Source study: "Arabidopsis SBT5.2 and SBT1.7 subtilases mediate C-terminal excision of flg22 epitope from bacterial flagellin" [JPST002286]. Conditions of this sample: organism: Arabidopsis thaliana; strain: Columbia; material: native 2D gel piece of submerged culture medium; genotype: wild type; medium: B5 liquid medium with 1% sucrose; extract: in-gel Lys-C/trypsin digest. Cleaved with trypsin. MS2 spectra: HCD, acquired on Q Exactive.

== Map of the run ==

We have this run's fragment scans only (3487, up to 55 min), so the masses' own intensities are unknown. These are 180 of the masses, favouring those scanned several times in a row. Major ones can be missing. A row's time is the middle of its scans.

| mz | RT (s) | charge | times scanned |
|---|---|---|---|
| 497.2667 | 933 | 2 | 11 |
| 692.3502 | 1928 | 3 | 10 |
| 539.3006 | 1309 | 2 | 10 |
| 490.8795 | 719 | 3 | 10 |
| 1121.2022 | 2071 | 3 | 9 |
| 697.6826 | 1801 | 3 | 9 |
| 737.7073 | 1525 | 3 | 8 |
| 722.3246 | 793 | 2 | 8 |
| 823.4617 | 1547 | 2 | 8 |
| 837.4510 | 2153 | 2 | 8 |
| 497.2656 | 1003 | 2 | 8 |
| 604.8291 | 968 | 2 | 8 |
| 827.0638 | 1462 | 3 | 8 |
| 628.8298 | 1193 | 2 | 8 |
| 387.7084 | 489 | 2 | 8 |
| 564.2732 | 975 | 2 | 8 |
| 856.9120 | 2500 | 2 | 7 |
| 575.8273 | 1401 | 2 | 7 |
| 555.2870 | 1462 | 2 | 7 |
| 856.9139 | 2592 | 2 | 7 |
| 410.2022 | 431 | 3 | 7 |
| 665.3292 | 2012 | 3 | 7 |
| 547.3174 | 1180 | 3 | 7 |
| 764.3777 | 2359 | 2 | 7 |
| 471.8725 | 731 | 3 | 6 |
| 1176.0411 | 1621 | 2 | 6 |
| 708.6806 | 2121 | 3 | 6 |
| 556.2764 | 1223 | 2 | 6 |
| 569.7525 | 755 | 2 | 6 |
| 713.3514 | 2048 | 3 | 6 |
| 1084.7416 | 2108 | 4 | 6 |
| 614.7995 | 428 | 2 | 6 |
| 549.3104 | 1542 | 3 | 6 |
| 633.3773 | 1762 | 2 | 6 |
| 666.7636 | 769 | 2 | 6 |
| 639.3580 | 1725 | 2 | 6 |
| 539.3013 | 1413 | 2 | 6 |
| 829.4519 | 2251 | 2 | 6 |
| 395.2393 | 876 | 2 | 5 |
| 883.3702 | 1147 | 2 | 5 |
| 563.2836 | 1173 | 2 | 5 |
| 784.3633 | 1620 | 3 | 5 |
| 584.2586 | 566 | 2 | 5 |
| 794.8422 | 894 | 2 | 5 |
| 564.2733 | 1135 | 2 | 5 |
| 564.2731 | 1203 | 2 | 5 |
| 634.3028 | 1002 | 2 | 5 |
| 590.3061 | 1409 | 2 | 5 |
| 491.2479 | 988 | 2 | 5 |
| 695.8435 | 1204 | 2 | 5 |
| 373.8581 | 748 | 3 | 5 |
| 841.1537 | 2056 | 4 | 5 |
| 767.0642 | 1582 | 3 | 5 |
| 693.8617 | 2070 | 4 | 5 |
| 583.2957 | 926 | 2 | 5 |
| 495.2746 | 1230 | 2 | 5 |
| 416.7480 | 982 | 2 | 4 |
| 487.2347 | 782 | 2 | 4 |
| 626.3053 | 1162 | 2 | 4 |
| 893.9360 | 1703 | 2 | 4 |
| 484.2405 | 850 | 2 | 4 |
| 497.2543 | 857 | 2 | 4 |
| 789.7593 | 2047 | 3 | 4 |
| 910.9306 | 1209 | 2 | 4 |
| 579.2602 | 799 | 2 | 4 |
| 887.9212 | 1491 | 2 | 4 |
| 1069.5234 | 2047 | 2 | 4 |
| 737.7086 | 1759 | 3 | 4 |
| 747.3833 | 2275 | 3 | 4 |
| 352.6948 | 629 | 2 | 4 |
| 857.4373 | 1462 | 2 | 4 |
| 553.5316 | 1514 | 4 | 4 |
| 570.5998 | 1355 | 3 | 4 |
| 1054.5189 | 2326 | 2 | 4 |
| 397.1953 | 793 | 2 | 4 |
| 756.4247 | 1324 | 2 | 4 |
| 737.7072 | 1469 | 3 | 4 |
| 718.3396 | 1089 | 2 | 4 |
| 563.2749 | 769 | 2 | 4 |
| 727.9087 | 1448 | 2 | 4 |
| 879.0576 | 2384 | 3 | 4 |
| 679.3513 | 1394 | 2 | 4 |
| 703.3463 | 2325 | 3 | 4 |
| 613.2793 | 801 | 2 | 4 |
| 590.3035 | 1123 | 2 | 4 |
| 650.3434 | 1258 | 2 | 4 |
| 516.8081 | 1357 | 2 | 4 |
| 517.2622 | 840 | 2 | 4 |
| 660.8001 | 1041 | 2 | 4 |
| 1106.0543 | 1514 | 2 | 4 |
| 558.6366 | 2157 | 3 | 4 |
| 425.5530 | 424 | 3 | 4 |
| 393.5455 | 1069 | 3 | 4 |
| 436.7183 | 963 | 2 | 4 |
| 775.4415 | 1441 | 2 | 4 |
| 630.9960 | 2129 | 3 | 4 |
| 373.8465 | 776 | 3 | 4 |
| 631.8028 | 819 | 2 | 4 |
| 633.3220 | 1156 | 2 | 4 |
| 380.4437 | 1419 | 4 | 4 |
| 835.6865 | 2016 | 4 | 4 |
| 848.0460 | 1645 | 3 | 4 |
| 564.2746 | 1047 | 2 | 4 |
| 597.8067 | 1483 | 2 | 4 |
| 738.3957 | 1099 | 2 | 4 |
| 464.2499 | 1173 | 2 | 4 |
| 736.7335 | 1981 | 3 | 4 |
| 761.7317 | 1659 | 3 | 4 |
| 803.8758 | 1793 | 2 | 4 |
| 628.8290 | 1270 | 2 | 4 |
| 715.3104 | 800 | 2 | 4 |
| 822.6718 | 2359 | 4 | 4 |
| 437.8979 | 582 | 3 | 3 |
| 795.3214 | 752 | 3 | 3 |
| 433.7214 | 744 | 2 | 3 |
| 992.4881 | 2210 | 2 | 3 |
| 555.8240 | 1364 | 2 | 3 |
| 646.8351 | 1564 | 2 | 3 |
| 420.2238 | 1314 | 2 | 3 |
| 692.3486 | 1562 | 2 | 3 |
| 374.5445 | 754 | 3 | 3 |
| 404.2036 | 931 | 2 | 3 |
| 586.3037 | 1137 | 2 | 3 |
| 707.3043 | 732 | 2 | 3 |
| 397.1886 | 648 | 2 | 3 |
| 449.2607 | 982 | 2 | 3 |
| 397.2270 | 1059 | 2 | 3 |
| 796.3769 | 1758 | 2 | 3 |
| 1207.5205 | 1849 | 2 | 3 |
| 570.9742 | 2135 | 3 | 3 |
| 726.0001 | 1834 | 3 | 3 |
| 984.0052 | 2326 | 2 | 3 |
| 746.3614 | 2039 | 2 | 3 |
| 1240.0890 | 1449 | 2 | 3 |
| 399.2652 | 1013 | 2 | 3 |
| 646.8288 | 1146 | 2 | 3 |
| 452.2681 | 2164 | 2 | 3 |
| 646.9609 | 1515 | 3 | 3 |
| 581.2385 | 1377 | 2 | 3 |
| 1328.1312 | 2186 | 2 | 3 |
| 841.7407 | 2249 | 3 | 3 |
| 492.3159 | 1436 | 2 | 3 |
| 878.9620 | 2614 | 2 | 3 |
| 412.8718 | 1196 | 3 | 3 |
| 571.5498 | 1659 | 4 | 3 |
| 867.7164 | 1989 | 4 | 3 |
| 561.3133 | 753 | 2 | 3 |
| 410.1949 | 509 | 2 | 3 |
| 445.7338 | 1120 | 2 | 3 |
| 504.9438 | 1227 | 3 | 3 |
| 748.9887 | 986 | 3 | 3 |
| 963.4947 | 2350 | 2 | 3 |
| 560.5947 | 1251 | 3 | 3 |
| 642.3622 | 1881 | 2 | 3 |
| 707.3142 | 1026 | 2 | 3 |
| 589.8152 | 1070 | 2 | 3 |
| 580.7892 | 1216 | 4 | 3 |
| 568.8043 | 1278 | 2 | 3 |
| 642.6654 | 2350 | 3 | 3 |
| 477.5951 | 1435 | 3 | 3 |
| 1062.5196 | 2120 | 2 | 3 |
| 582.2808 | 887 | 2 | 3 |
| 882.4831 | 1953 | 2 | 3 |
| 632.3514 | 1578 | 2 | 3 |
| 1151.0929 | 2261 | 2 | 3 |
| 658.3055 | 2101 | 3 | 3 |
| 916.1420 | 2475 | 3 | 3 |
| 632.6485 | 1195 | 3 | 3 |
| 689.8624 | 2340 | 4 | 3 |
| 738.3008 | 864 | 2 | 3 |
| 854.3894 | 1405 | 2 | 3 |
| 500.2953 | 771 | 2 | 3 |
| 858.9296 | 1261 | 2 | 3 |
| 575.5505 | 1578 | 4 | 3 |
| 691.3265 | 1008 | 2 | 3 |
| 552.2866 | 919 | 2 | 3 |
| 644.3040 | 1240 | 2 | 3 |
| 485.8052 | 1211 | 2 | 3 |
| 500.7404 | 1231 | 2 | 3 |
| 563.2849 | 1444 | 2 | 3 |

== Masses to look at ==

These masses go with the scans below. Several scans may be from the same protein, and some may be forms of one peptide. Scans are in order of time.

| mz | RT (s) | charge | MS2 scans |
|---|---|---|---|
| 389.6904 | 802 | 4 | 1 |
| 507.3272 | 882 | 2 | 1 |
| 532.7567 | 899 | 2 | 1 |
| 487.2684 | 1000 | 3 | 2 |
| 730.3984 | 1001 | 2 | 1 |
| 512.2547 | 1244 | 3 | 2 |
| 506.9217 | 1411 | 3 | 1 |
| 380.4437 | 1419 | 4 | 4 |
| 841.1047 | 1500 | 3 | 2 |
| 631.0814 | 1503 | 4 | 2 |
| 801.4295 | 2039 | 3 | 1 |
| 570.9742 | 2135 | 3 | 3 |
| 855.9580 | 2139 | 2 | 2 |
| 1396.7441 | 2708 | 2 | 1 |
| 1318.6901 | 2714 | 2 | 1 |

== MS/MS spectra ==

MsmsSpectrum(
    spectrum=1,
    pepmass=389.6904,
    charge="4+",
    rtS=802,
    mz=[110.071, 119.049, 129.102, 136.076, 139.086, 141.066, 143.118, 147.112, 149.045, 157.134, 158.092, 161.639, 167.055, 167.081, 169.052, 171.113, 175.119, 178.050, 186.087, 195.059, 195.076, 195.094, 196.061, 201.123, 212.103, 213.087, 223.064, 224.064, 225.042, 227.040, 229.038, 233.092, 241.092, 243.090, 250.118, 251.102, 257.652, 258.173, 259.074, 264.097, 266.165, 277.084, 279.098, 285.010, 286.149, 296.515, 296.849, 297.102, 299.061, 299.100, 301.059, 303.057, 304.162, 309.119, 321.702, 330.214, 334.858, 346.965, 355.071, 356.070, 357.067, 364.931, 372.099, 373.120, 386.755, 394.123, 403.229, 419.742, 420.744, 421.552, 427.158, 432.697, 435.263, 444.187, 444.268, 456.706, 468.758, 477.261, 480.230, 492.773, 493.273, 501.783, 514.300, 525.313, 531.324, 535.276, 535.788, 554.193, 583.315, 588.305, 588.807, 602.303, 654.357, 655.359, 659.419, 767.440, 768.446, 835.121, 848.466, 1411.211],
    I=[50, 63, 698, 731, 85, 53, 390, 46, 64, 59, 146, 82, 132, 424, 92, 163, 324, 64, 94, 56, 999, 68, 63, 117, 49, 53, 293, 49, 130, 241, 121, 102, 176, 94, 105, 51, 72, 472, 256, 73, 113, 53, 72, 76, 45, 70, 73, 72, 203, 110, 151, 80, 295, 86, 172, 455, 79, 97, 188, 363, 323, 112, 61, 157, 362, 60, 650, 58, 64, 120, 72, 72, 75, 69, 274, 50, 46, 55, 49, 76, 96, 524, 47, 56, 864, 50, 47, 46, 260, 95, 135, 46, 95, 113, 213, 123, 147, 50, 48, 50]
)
First choice: EM[+15.9949]NYDDLKKVER (confident)
From: Probable protein phosphatase 2C 68 (PP2C68, Q84JD5, Arabidopsis thaliana)
Peak identities:
ion	m/z
y4	531.324
immonium Y	136.076
y3	403.229
y8++	501.783
y6+++	258.173
y5++	330.214
y6++	386.755
y1	175.119
y2	304.162
y7++	444.268
y9++	583.315
b2-H2O	259.074
y5	659.419
y5-NH3++	321.702
b3-H2O	373.120
y1-NH3	158.092
y4++	266.165
y8-NH3++	493.273
y8+++	334.858
y8-H2O++	492.773
y7-H2O++	435.263
y7+++ M+1	296.849
y4-NH3++	257.652
int(YD)	279.098
y7+++	296.515
int(YDD)	394.123
b2	277.084
b2-CH4SO	213.087
int(YD-CO)	251.102
y4-NH3	514.300
b4	554.193
y2-H2O	286.149

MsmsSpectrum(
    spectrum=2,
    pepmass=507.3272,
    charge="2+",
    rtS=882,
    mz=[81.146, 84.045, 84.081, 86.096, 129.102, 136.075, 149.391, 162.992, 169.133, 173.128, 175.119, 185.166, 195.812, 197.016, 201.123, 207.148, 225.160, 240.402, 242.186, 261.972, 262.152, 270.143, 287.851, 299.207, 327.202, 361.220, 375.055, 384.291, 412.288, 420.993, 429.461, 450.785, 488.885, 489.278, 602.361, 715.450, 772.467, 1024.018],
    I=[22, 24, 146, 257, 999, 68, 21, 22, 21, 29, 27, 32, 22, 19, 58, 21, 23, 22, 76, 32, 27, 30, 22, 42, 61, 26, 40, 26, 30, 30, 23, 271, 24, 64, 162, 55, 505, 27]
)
First choice: IKGIIQVSR (confident)
From: Probable protein phosphatase 2C 68 (PP2C68, Q84JD5, Arabidopsis thaliana) (or a close relative)
Peak identities:
ion	m/z
y7	772.467
y8++	450.785
immonium L/I	86.096
y5	602.361
immonium K-NH3	84.081
b2	242.186
y4	489.278
y6	715.450
b3	299.207
b4	412.288
y1	175.119
y2	262.152
y3	361.220
immonium Q-NH3	84.045
b2-NH3	225.160

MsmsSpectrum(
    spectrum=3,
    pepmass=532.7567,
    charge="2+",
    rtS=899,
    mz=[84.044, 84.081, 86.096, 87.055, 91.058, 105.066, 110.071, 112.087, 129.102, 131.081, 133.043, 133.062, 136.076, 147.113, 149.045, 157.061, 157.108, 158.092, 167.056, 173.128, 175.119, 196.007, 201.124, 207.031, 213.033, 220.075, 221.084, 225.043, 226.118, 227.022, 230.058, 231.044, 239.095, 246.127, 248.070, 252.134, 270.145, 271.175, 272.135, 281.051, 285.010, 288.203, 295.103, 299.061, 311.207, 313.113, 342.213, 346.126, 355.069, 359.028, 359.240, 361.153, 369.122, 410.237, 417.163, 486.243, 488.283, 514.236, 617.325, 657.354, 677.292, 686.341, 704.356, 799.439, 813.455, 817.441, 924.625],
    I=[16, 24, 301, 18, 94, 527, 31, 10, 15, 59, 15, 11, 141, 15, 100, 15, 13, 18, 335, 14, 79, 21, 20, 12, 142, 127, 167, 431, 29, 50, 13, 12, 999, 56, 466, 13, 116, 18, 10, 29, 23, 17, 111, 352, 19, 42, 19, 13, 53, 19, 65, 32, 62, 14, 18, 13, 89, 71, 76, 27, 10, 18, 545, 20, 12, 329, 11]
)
First choice: SC[+57.0215]ISEEALR (confident)
From: Probable protein phosphatase 2C 68 (PP2C68, Q84JD5, Arabidopsis thaliana)
Peak identities:
ion	m/z
y6	704.356
b2	248.070
y7	817.441
immonium L/I	86.096
a2	220.075
y4	488.283
y1	175.119
y5	617.325
y3	359.240
b3	361.153
y3-NH3	342.213
y6-H2O	686.341
y2-NH3	271.175
y1-NH3	158.092
int(SEEA)	417.163
y2	288.203
immonium E-H2O	84.044
immonium C(cam)	133.043
b2-H2O	230.058
int(SEE)	346.126
y1-H2O	157.108
immonium R-NH3	112.087

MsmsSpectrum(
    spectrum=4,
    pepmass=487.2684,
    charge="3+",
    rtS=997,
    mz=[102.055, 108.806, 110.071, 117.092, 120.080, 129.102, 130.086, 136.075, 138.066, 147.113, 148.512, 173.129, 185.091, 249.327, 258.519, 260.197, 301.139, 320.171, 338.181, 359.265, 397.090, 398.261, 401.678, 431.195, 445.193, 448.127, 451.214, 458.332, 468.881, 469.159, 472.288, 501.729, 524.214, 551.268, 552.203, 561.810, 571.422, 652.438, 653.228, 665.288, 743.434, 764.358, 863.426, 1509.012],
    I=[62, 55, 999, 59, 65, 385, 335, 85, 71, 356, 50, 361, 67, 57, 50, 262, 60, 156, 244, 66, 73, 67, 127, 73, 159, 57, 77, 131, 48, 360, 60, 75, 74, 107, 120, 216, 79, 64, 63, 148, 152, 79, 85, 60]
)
First choice: SLHPDDSHIVVLK (confident)
From: Probable protein phosphatase 2C 68 (PP2C68, Q84JD5, Arabidopsis thaliana) (or a close relative)
Peak identities:
ion	m/z
immonium H	110.071
y1-H2O	129.102
a2	173.129
y1	147.113
y1-NH3	130.086
y2	260.197
b3	338.181
y10++	561.810
b8++	445.193
b3-H2O	320.171
b6	665.288
y4	458.332
int(PDDSH)	552.203
b10++	551.268
y5	571.422
b9++	501.729
y7++	398.261
y3	359.265

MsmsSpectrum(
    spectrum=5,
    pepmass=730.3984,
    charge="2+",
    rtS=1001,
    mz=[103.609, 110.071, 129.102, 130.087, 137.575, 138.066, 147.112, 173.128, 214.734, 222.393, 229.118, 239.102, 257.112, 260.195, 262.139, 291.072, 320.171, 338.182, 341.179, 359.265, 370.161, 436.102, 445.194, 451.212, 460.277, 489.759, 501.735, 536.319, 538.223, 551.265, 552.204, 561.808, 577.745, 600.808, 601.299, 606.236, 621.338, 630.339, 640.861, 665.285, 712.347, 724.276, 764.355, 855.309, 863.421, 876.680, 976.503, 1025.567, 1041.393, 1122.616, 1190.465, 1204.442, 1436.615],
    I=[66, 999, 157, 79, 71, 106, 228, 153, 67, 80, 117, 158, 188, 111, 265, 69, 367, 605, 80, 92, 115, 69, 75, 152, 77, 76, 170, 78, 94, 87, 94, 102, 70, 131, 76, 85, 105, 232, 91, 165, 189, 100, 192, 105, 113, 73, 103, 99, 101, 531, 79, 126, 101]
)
The same neutral mass as scan 4, at another charge and at about the same time. Shared peaks include scan 4's b6, b8++, b9++, b10++, y1, y2, y3 and y10++.
First choice: SLHPDDSHIVVLK (confident)
From: Probable protein phosphatase 2C 68 (PP2C68, Q84JD5, Arabidopsis thaliana) (or a close relative)
Peak identities:
ion	m/z
immonium H	110.071
b3	338.182
y10	1122.616
b3-H2O	320.171
y11++	630.339
y1	147.112
b9++	501.735
b6	665.285
y1-H2O	129.102
a2	173.128
b11++	600.808
y2	260.195
y11-H2O++	621.338
y10++	561.808
y9	1025.567
int(PDDSH)	552.204
y3	359.265
b10++	551.265
y1-NH3	130.087
b8++	445.194

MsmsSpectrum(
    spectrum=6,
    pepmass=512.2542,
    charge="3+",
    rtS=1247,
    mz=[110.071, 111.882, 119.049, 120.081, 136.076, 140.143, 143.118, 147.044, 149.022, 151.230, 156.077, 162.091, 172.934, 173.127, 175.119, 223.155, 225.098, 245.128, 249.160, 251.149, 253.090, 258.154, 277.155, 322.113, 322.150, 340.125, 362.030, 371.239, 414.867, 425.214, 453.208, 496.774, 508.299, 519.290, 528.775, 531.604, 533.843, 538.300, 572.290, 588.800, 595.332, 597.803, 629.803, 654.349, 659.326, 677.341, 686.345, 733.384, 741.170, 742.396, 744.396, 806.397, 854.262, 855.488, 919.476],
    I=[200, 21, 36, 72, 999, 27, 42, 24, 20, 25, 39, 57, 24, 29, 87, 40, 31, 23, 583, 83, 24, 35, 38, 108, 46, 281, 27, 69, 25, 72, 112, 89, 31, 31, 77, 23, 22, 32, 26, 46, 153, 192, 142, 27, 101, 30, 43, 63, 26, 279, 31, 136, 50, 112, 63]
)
First choice: YISDHLFSHLM[+15.9949]R (confident)
From: Probable protein phosphatase 2C 68 (PP2C68, Q84JD5, Arabidopsis thaliana)
Peak identities:
ion	m/z
immonium Y	136.076
a2	249.160
int(SDH)	340.125
y6-CH4SO	742.396
immonium H	110.071
y10-CH4SO++	597.803
y5-CH4SO	595.332
y10++	629.803
y6	806.397
int(ISDH)	453.208
y7-CH4SO	855.488
int(SDH-H2O)	322.113
y5	659.326
y8-CH4SO++	496.774
y1	175.119
int(HL)	251.149
y8++	528.775
immonium F	120.081
y3-CH4SO	371.239
y7	919.476
y2	322.150
y11++	686.345
int(HL-CO)	223.155
b2	277.155
y2-CH4SO	258.154
y4-CH4SO	508.299
int(SH)	225.098
y11-H2O++	677.341
y11-CH4SO++	654.349
y4	572.290
int(DH)	253.090

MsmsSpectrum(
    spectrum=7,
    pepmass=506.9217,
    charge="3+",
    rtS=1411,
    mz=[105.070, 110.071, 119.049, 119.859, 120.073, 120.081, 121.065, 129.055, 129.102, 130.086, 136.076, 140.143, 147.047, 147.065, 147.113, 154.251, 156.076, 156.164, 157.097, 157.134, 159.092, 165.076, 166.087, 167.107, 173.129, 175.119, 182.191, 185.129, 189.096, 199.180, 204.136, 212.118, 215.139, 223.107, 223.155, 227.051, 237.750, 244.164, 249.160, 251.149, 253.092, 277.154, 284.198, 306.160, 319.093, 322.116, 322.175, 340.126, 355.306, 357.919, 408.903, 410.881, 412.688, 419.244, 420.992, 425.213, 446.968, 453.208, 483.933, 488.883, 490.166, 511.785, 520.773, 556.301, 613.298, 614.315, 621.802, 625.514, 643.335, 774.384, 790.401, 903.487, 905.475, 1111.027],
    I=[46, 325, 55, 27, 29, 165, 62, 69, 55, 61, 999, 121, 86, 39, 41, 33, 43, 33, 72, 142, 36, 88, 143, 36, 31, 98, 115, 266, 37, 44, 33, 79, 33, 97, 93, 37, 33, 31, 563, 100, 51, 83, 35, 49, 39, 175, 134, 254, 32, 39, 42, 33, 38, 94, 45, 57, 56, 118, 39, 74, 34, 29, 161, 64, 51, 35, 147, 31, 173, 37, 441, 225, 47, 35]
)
Compared with scan 6, the neutral mass is about 16.00 Da lighter. Recurring here: that scan's b2 and y1. Moved by the same mass: that scan's y2 to 306.160, y4 to 556.301, y5 to 643.335, y6 to 790.401, y7 to 903.487.
First choice: YISDHLFSHLMR (confident)
From: Probable protein phosphatase 2C 68 (PP2C68, Q84JD5, Arabidopsis thaliana)
Peak identities:
ion	m/z
immonium Y	136.076
a2	249.160
y6	790.401
immonium H	110.071
int(SDH)	340.126
y7	903.487
int(SDH-H2O)	322.116
y5	643.335
immonium F	120.081
y8++	520.773
y10++	621.802
y5++	322.175
int(ISDH)	453.208
int(HL)	251.149
y1	175.119
y3	419.244
int(HL-CO)	223.155
b2	277.154
y4	556.301
int(DH)	253.092
y10-NH3++	613.298
y2	306.160

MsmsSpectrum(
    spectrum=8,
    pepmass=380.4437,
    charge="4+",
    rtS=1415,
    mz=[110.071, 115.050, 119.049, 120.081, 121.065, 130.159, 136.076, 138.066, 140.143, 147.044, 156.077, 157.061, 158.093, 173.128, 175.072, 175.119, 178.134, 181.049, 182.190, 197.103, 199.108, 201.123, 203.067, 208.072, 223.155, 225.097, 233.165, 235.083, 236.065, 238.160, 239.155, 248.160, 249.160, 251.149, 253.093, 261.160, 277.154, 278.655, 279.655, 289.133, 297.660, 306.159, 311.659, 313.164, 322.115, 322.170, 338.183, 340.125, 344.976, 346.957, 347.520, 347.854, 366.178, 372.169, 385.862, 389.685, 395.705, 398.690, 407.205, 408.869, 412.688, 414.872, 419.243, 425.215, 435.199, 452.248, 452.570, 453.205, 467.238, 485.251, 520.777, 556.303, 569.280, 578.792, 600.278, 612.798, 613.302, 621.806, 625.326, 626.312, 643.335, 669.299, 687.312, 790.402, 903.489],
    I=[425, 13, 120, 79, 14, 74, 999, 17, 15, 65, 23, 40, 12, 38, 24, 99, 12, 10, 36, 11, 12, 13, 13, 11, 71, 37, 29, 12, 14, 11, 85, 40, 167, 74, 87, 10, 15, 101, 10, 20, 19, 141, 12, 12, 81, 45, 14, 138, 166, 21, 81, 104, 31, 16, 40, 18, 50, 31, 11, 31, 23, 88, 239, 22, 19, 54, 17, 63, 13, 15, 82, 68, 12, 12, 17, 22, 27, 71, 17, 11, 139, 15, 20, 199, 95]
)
Same neutral mass as scan 7, in a different charge state and at about the same time. Shared peaks include that scan's y3, y4, y5, y5++, y6, y7, y8++ and y10++.
First choice: YISDHLFSHLMR (confident)
From: Probable protein phosphatase 2C 68 (PP2C68, Q84JD5, Arabidopsis thaliana)
Peak identities:
ion	m/z
immonium Y	136.076
immonium H	110.071
y3	419.243
y6	790.402
a2	249.160
y2	306.159
y5	643.335
int(SDH)	340.125
y8+++ M+1	347.854
y4++	278.655
y1	175.119
y7	903.489
y10+++	414.872
int(DH)	253.093
y8++	520.777
y8+++	347.520
int(SDH-H2O)	322.115
immonium F	120.081
int(HL)	251.149
int(HL-CO)	223.155
y10++	621.806
y4	556.303
y7++	452.248
y6++	395.705
y5++	322.170
y9+++	385.862
int(IS-CO)	173.128
int(SH)	225.097
int(DHL)	366.178
int(LF-CO)	233.165
y10-H2O++ M+1	613.302
int(SD-CO)	175.072
y10-H2O++	612.798
y2-NH3	289.133
y5-H2O	625.326
y11+++	452.570
int(FSH)	372.169
b2	277.154
int(HLFS)	485.251
int(SHL)	338.183
int(SD)	203.067
int(IS)	201.123
y5-H2O++	313.164
y1-NH3	158.093
y9-H2O++	569.280
y5-NH3	626.312
int(SH-CO)	197.103
int(LF)	261.160

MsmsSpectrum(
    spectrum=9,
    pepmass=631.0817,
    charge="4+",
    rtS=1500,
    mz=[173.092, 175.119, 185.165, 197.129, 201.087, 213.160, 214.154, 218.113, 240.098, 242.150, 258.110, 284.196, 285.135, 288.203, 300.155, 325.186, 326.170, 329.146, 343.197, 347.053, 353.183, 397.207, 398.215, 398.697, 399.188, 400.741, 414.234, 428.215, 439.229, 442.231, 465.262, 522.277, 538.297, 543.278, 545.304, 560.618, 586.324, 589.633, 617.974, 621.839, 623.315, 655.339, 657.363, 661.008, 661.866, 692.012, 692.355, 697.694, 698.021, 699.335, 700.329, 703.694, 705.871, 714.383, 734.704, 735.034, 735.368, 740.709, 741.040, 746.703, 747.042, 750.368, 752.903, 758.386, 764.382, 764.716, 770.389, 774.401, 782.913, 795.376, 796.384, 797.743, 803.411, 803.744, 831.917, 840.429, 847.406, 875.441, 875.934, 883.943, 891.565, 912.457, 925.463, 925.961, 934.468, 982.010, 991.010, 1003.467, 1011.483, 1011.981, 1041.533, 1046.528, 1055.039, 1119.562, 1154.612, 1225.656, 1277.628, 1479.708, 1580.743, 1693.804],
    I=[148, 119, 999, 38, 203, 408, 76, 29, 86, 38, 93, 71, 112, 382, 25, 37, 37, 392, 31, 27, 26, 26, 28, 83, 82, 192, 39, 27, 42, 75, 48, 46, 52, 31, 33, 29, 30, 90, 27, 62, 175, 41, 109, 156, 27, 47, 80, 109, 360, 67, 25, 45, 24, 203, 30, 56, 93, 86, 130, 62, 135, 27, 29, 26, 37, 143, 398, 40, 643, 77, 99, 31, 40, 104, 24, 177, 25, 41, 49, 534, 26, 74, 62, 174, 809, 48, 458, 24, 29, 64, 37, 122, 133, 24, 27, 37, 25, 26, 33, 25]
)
First choice: IVAEQLTSDHNAALEEVRQELR (confident)
From: Probable protein phosphatase 2C 68 (PP2C68, Q84JD5, Arabidopsis thaliana)
Peak identities:
ion	m/z
a2	185.165
y16++	934.468
y13++	782.913
y15++	883.943
y17++	991.010
b2	213.160
y20+++	770.389
int(AEQ)	329.146
y2	288.203
int(AE)	201.087
y12++	714.383
y6++	400.741
y14++	840.429
y16+++	623.315
y16-NH3++	925.961
y17+++	661.008
int(AE-CO)	173.092
y19+++ M+1	747.042
y18++	1055.039
y18-NH3++	1046.528
y1	175.119
y11++	657.363
y21+++ M+1	803.744
int(EQ)	258.110
y15+++	589.633
int(EQ-H2O)	240.098
int(QL-CO)	214.154
int(AEQL)	442.231
b3	284.196
y10++	621.839
y16-H2O++	925.463
y19+++	746.703
y7++	465.262
y17-H2O++	982.010
y13+++	522.277
y18+++	703.694
y13-NH3++	774.401
y21+++	803.411
int(QL)	242.150
y8-NH3	1041.533
int(QLT-H2O)	325.186
y10-NH3	1225.656
y4	545.304
int(QLT)	343.197
y9++	586.324
y14+++	560.618
y9-NH3	1154.612
int(VAEQ)	428.215
int(VAE)	300.155
y12-NH3++	705.871
y14-NH3++	831.917
y19++	1119.562

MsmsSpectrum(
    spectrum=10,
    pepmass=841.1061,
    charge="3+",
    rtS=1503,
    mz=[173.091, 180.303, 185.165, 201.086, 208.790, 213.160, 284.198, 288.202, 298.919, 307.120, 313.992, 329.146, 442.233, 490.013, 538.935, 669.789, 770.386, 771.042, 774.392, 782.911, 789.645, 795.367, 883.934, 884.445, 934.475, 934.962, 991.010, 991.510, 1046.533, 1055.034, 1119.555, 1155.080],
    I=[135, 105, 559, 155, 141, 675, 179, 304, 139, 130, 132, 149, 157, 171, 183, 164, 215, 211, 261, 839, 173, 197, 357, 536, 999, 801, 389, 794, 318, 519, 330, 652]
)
Same neutral mass as scan 9, in a different charge state and at about the same time. The peaks in common include scan 9's y2, y13++, y15++, y16++, y17++, y18++, y19++ and y20+++.
First choice: IVAEQLTSDHNAALEEVRQELR (fairly confident)
From: Probable protein phosphatase 2C 68 (PP2C68, Q84JD5, Arabidopsis thaliana)
Peak identities:
ion	m/z
y16++	934.475
y13++	782.911
y17++ M+1	991.510
b2	213.160
y20++	1155.080
a2	185.165
y18++	1055.034
y17++	991.010
y15++	883.934
y19++	1119.555
y18-NH3++	1046.533
y2	288.202
y13-NH3++	774.392
y20+++	770.386
b3	284.198
int(AEQL)	442.233
int(AE)	201.086
int(AEQ)	329.146
int(AE-CO)	173.091

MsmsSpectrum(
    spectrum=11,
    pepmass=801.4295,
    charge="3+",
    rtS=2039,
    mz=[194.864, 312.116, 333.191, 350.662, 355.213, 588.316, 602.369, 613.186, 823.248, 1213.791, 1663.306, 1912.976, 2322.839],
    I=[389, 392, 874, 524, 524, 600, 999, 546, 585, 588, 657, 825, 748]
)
First choice: TC[+57.0215]GLKPLIAAVGSC[+57.0215]C[+57.0215]LVGVIWK (tentative)
From: Probable protein phosphatase 2C 68 (PP2C68, Q84JD5, Arabidopsis thaliana), if the peptide is right
Peak identities:
ion	m/z
y5	602.369
y2	333.191

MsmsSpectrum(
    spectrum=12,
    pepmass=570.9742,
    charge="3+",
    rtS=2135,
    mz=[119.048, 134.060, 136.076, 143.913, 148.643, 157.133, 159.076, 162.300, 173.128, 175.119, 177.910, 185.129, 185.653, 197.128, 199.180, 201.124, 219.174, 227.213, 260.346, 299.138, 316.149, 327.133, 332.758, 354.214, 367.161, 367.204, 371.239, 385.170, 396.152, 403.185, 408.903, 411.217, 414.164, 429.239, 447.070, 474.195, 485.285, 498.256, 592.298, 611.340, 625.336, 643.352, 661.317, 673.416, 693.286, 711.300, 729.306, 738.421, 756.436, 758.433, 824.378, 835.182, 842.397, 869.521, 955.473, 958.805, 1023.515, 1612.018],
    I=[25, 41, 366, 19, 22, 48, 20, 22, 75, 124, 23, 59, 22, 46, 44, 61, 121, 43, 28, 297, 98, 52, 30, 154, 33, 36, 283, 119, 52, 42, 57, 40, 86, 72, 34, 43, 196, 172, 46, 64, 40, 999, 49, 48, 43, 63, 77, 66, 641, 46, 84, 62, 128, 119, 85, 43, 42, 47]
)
First choice: YYSLSDLLLASNPVR (confident)
From: Fasciclin-like arabinogalactan protein 6 (FLA6, Q9SIL7, Arabidopsis thaliana)
Peak identities:
ion	m/z
y6	643.352
y7	756.436
immonium Y	136.076
a2	299.138
y3	371.239
y4	485.285
y3-NH3	354.214
b7	842.397
y1	175.119
y8	869.521
int(LSD)	316.149
b3	414.164
b8	955.473
b7-H2O	824.378
b6	729.306
int(SL-CO)	173.128
y7-H2O	738.421
b6-H2O	711.300
int(SL)	201.124
int(LA)	185.129
b3-H2O	396.152
b2	327.133
int(LA-CO)	157.133
int(PV)	197.128
int(SLSD)	403.185
y6-H2O	625.336
int(AS)	159.076

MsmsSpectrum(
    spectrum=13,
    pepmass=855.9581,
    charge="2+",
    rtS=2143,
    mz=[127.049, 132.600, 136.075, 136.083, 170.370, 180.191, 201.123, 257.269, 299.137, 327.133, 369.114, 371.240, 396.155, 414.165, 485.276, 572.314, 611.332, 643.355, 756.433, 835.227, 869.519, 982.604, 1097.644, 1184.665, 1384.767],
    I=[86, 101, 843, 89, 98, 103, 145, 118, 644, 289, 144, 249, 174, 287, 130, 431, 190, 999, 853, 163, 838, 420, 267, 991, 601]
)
The same neutral mass as scan 12, at another charge and at about the same time. Shared peaks include scan 12's b2, b3, y3, y4, y6, y7 and y8.
First choice: YYSLSDLLLASNPVR (confident)
From: Fasciclin-like arabinogalactan protein 6 (FLA6, Q9SIL7, Arabidopsis thaliana)
Peak identities:
ion	m/z
y6	643.355
y11	1184.665
y7	756.433
immonium Y	136.075
y8	869.519
a2	299.137
y13	1384.767
y5	572.314
y9	982.604
b2	327.133
b3	414.165
y10	1097.644
y3	371.240
b3-H2O	396.155
int(SL)	201.123
y4	485.276

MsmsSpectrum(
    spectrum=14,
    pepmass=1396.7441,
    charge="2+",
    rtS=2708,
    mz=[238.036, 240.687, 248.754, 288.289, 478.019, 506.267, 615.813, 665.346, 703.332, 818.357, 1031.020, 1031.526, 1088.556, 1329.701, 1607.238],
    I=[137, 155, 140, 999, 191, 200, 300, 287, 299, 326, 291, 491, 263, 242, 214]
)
First choice: RFFHDDITVVVIFIDNELLMVEK (tentative)
From: Probable protein phosphatase 2C 68 (PP2C68, Q84JD5, Arabidopsis thaliana), if the peptide is right
Peak identities:
ion	m/z
b17++ M+1	1031.526
b6	818.357
b5	703.332
b17++	1031.020
b11++	665.346
b11	1329.701
y4	506.267

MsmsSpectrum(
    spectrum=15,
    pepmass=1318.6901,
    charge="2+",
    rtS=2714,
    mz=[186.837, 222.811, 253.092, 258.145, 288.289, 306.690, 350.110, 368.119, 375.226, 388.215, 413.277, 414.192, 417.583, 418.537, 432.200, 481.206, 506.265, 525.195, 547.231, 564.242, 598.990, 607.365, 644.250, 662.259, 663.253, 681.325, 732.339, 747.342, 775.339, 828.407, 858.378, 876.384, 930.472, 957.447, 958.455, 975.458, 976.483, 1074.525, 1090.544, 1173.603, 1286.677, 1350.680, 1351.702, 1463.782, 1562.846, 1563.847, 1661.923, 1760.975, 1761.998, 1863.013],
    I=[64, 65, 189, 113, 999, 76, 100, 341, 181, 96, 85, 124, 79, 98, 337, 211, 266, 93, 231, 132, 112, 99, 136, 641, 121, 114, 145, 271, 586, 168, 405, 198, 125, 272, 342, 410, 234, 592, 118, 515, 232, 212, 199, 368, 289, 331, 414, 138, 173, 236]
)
First choice: FFHDDITVVVIFIDNELLMVEK (confident)
From: Probable protein phosphatase 2C 68 (PP2C68, Q84JD5, Arabidopsis thaliana)
Peak identities:
ion	m/z
b5	662.259
b9	1074.525
b6	775.339
b10	1173.603
y14	1661.923
b8	975.458
b7-H2O	858.378
y12	1463.782
int(HDD)	368.119
b3	432.200
y13 M+1	1563.847
y13	1562.846
b8-H2O	957.447
a6	747.342
y4	506.265
b11	1286.677
b4	547.231
y11	1350.680
int(HDDI)	481.206
b7	876.384
int(HD)	253.092
y3	375.226
y15	1760.975
b5-H2O	644.250
b3-H2O	414.192
y9	1090.544
y2-H2O	258.145
int(ITVV)	413.277

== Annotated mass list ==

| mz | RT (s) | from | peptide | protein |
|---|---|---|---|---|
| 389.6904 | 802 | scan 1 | EM[+15.9949]NYDDLKKVER | PP2C68 |
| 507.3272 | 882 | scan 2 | IKGIIQVSR | PP2C68 (or a close relative) |
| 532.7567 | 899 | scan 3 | SC[+57.0215]ISEEALR | PP2C68 |
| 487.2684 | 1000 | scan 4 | SLHPDDSHIVVLK | PP2C68 (or a close relative) |
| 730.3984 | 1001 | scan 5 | SLHPDDSHIVVLK | PP2C68 (or a close relative) |
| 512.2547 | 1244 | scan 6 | YISDHLFSHLM[+15.9949]R | PP2C68 |
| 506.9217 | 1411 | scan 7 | YISDHLFSHLMR | PP2C68 |
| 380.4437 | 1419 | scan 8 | YISDHLFSHLMR | PP2C68 |
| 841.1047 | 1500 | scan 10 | IVAEQLTSDHNAALEEVRQELR | PP2C68 |
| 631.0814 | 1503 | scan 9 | IVAEQLTSDHNAALEEVRQELR | PP2C68 |
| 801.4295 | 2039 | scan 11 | TC[+57.0215]GLKPLIAAVGSC[+57.0215]C[+57.0215]LVGVIWK (uncertain) | PP2C68, if the peptide is right |
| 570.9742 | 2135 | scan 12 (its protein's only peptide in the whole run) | YYSLSDLLLASNPVR | FLA6 (rests on one peptide) |
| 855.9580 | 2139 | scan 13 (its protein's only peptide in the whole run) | YYSLSDLLLASNPVR | FLA6 (rests on one peptide) |
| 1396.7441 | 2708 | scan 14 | RFFHDDITVVVIFIDNELLMVEK (uncertain) | PP2C68, if the peptide is right |
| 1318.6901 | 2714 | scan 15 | FFHDDITVVVIFIDNELLMVEK | PP2C68 |

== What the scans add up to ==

- Scans 1, 2, 3, 4, 5, 6, 7, 8, 9, 10 and 15: 7 peptides of Probable protein phosphatase 2C 68 (PP2C68, Q84JD5, Arabidopsis thaliana). These scans cover residues 97-108, 114-122, 188-222, 228-236, 331-342 and 347-368 of its 393 residues. 2 of the peptides could also come from a close relative. Scans 11 and 14 may belong here too.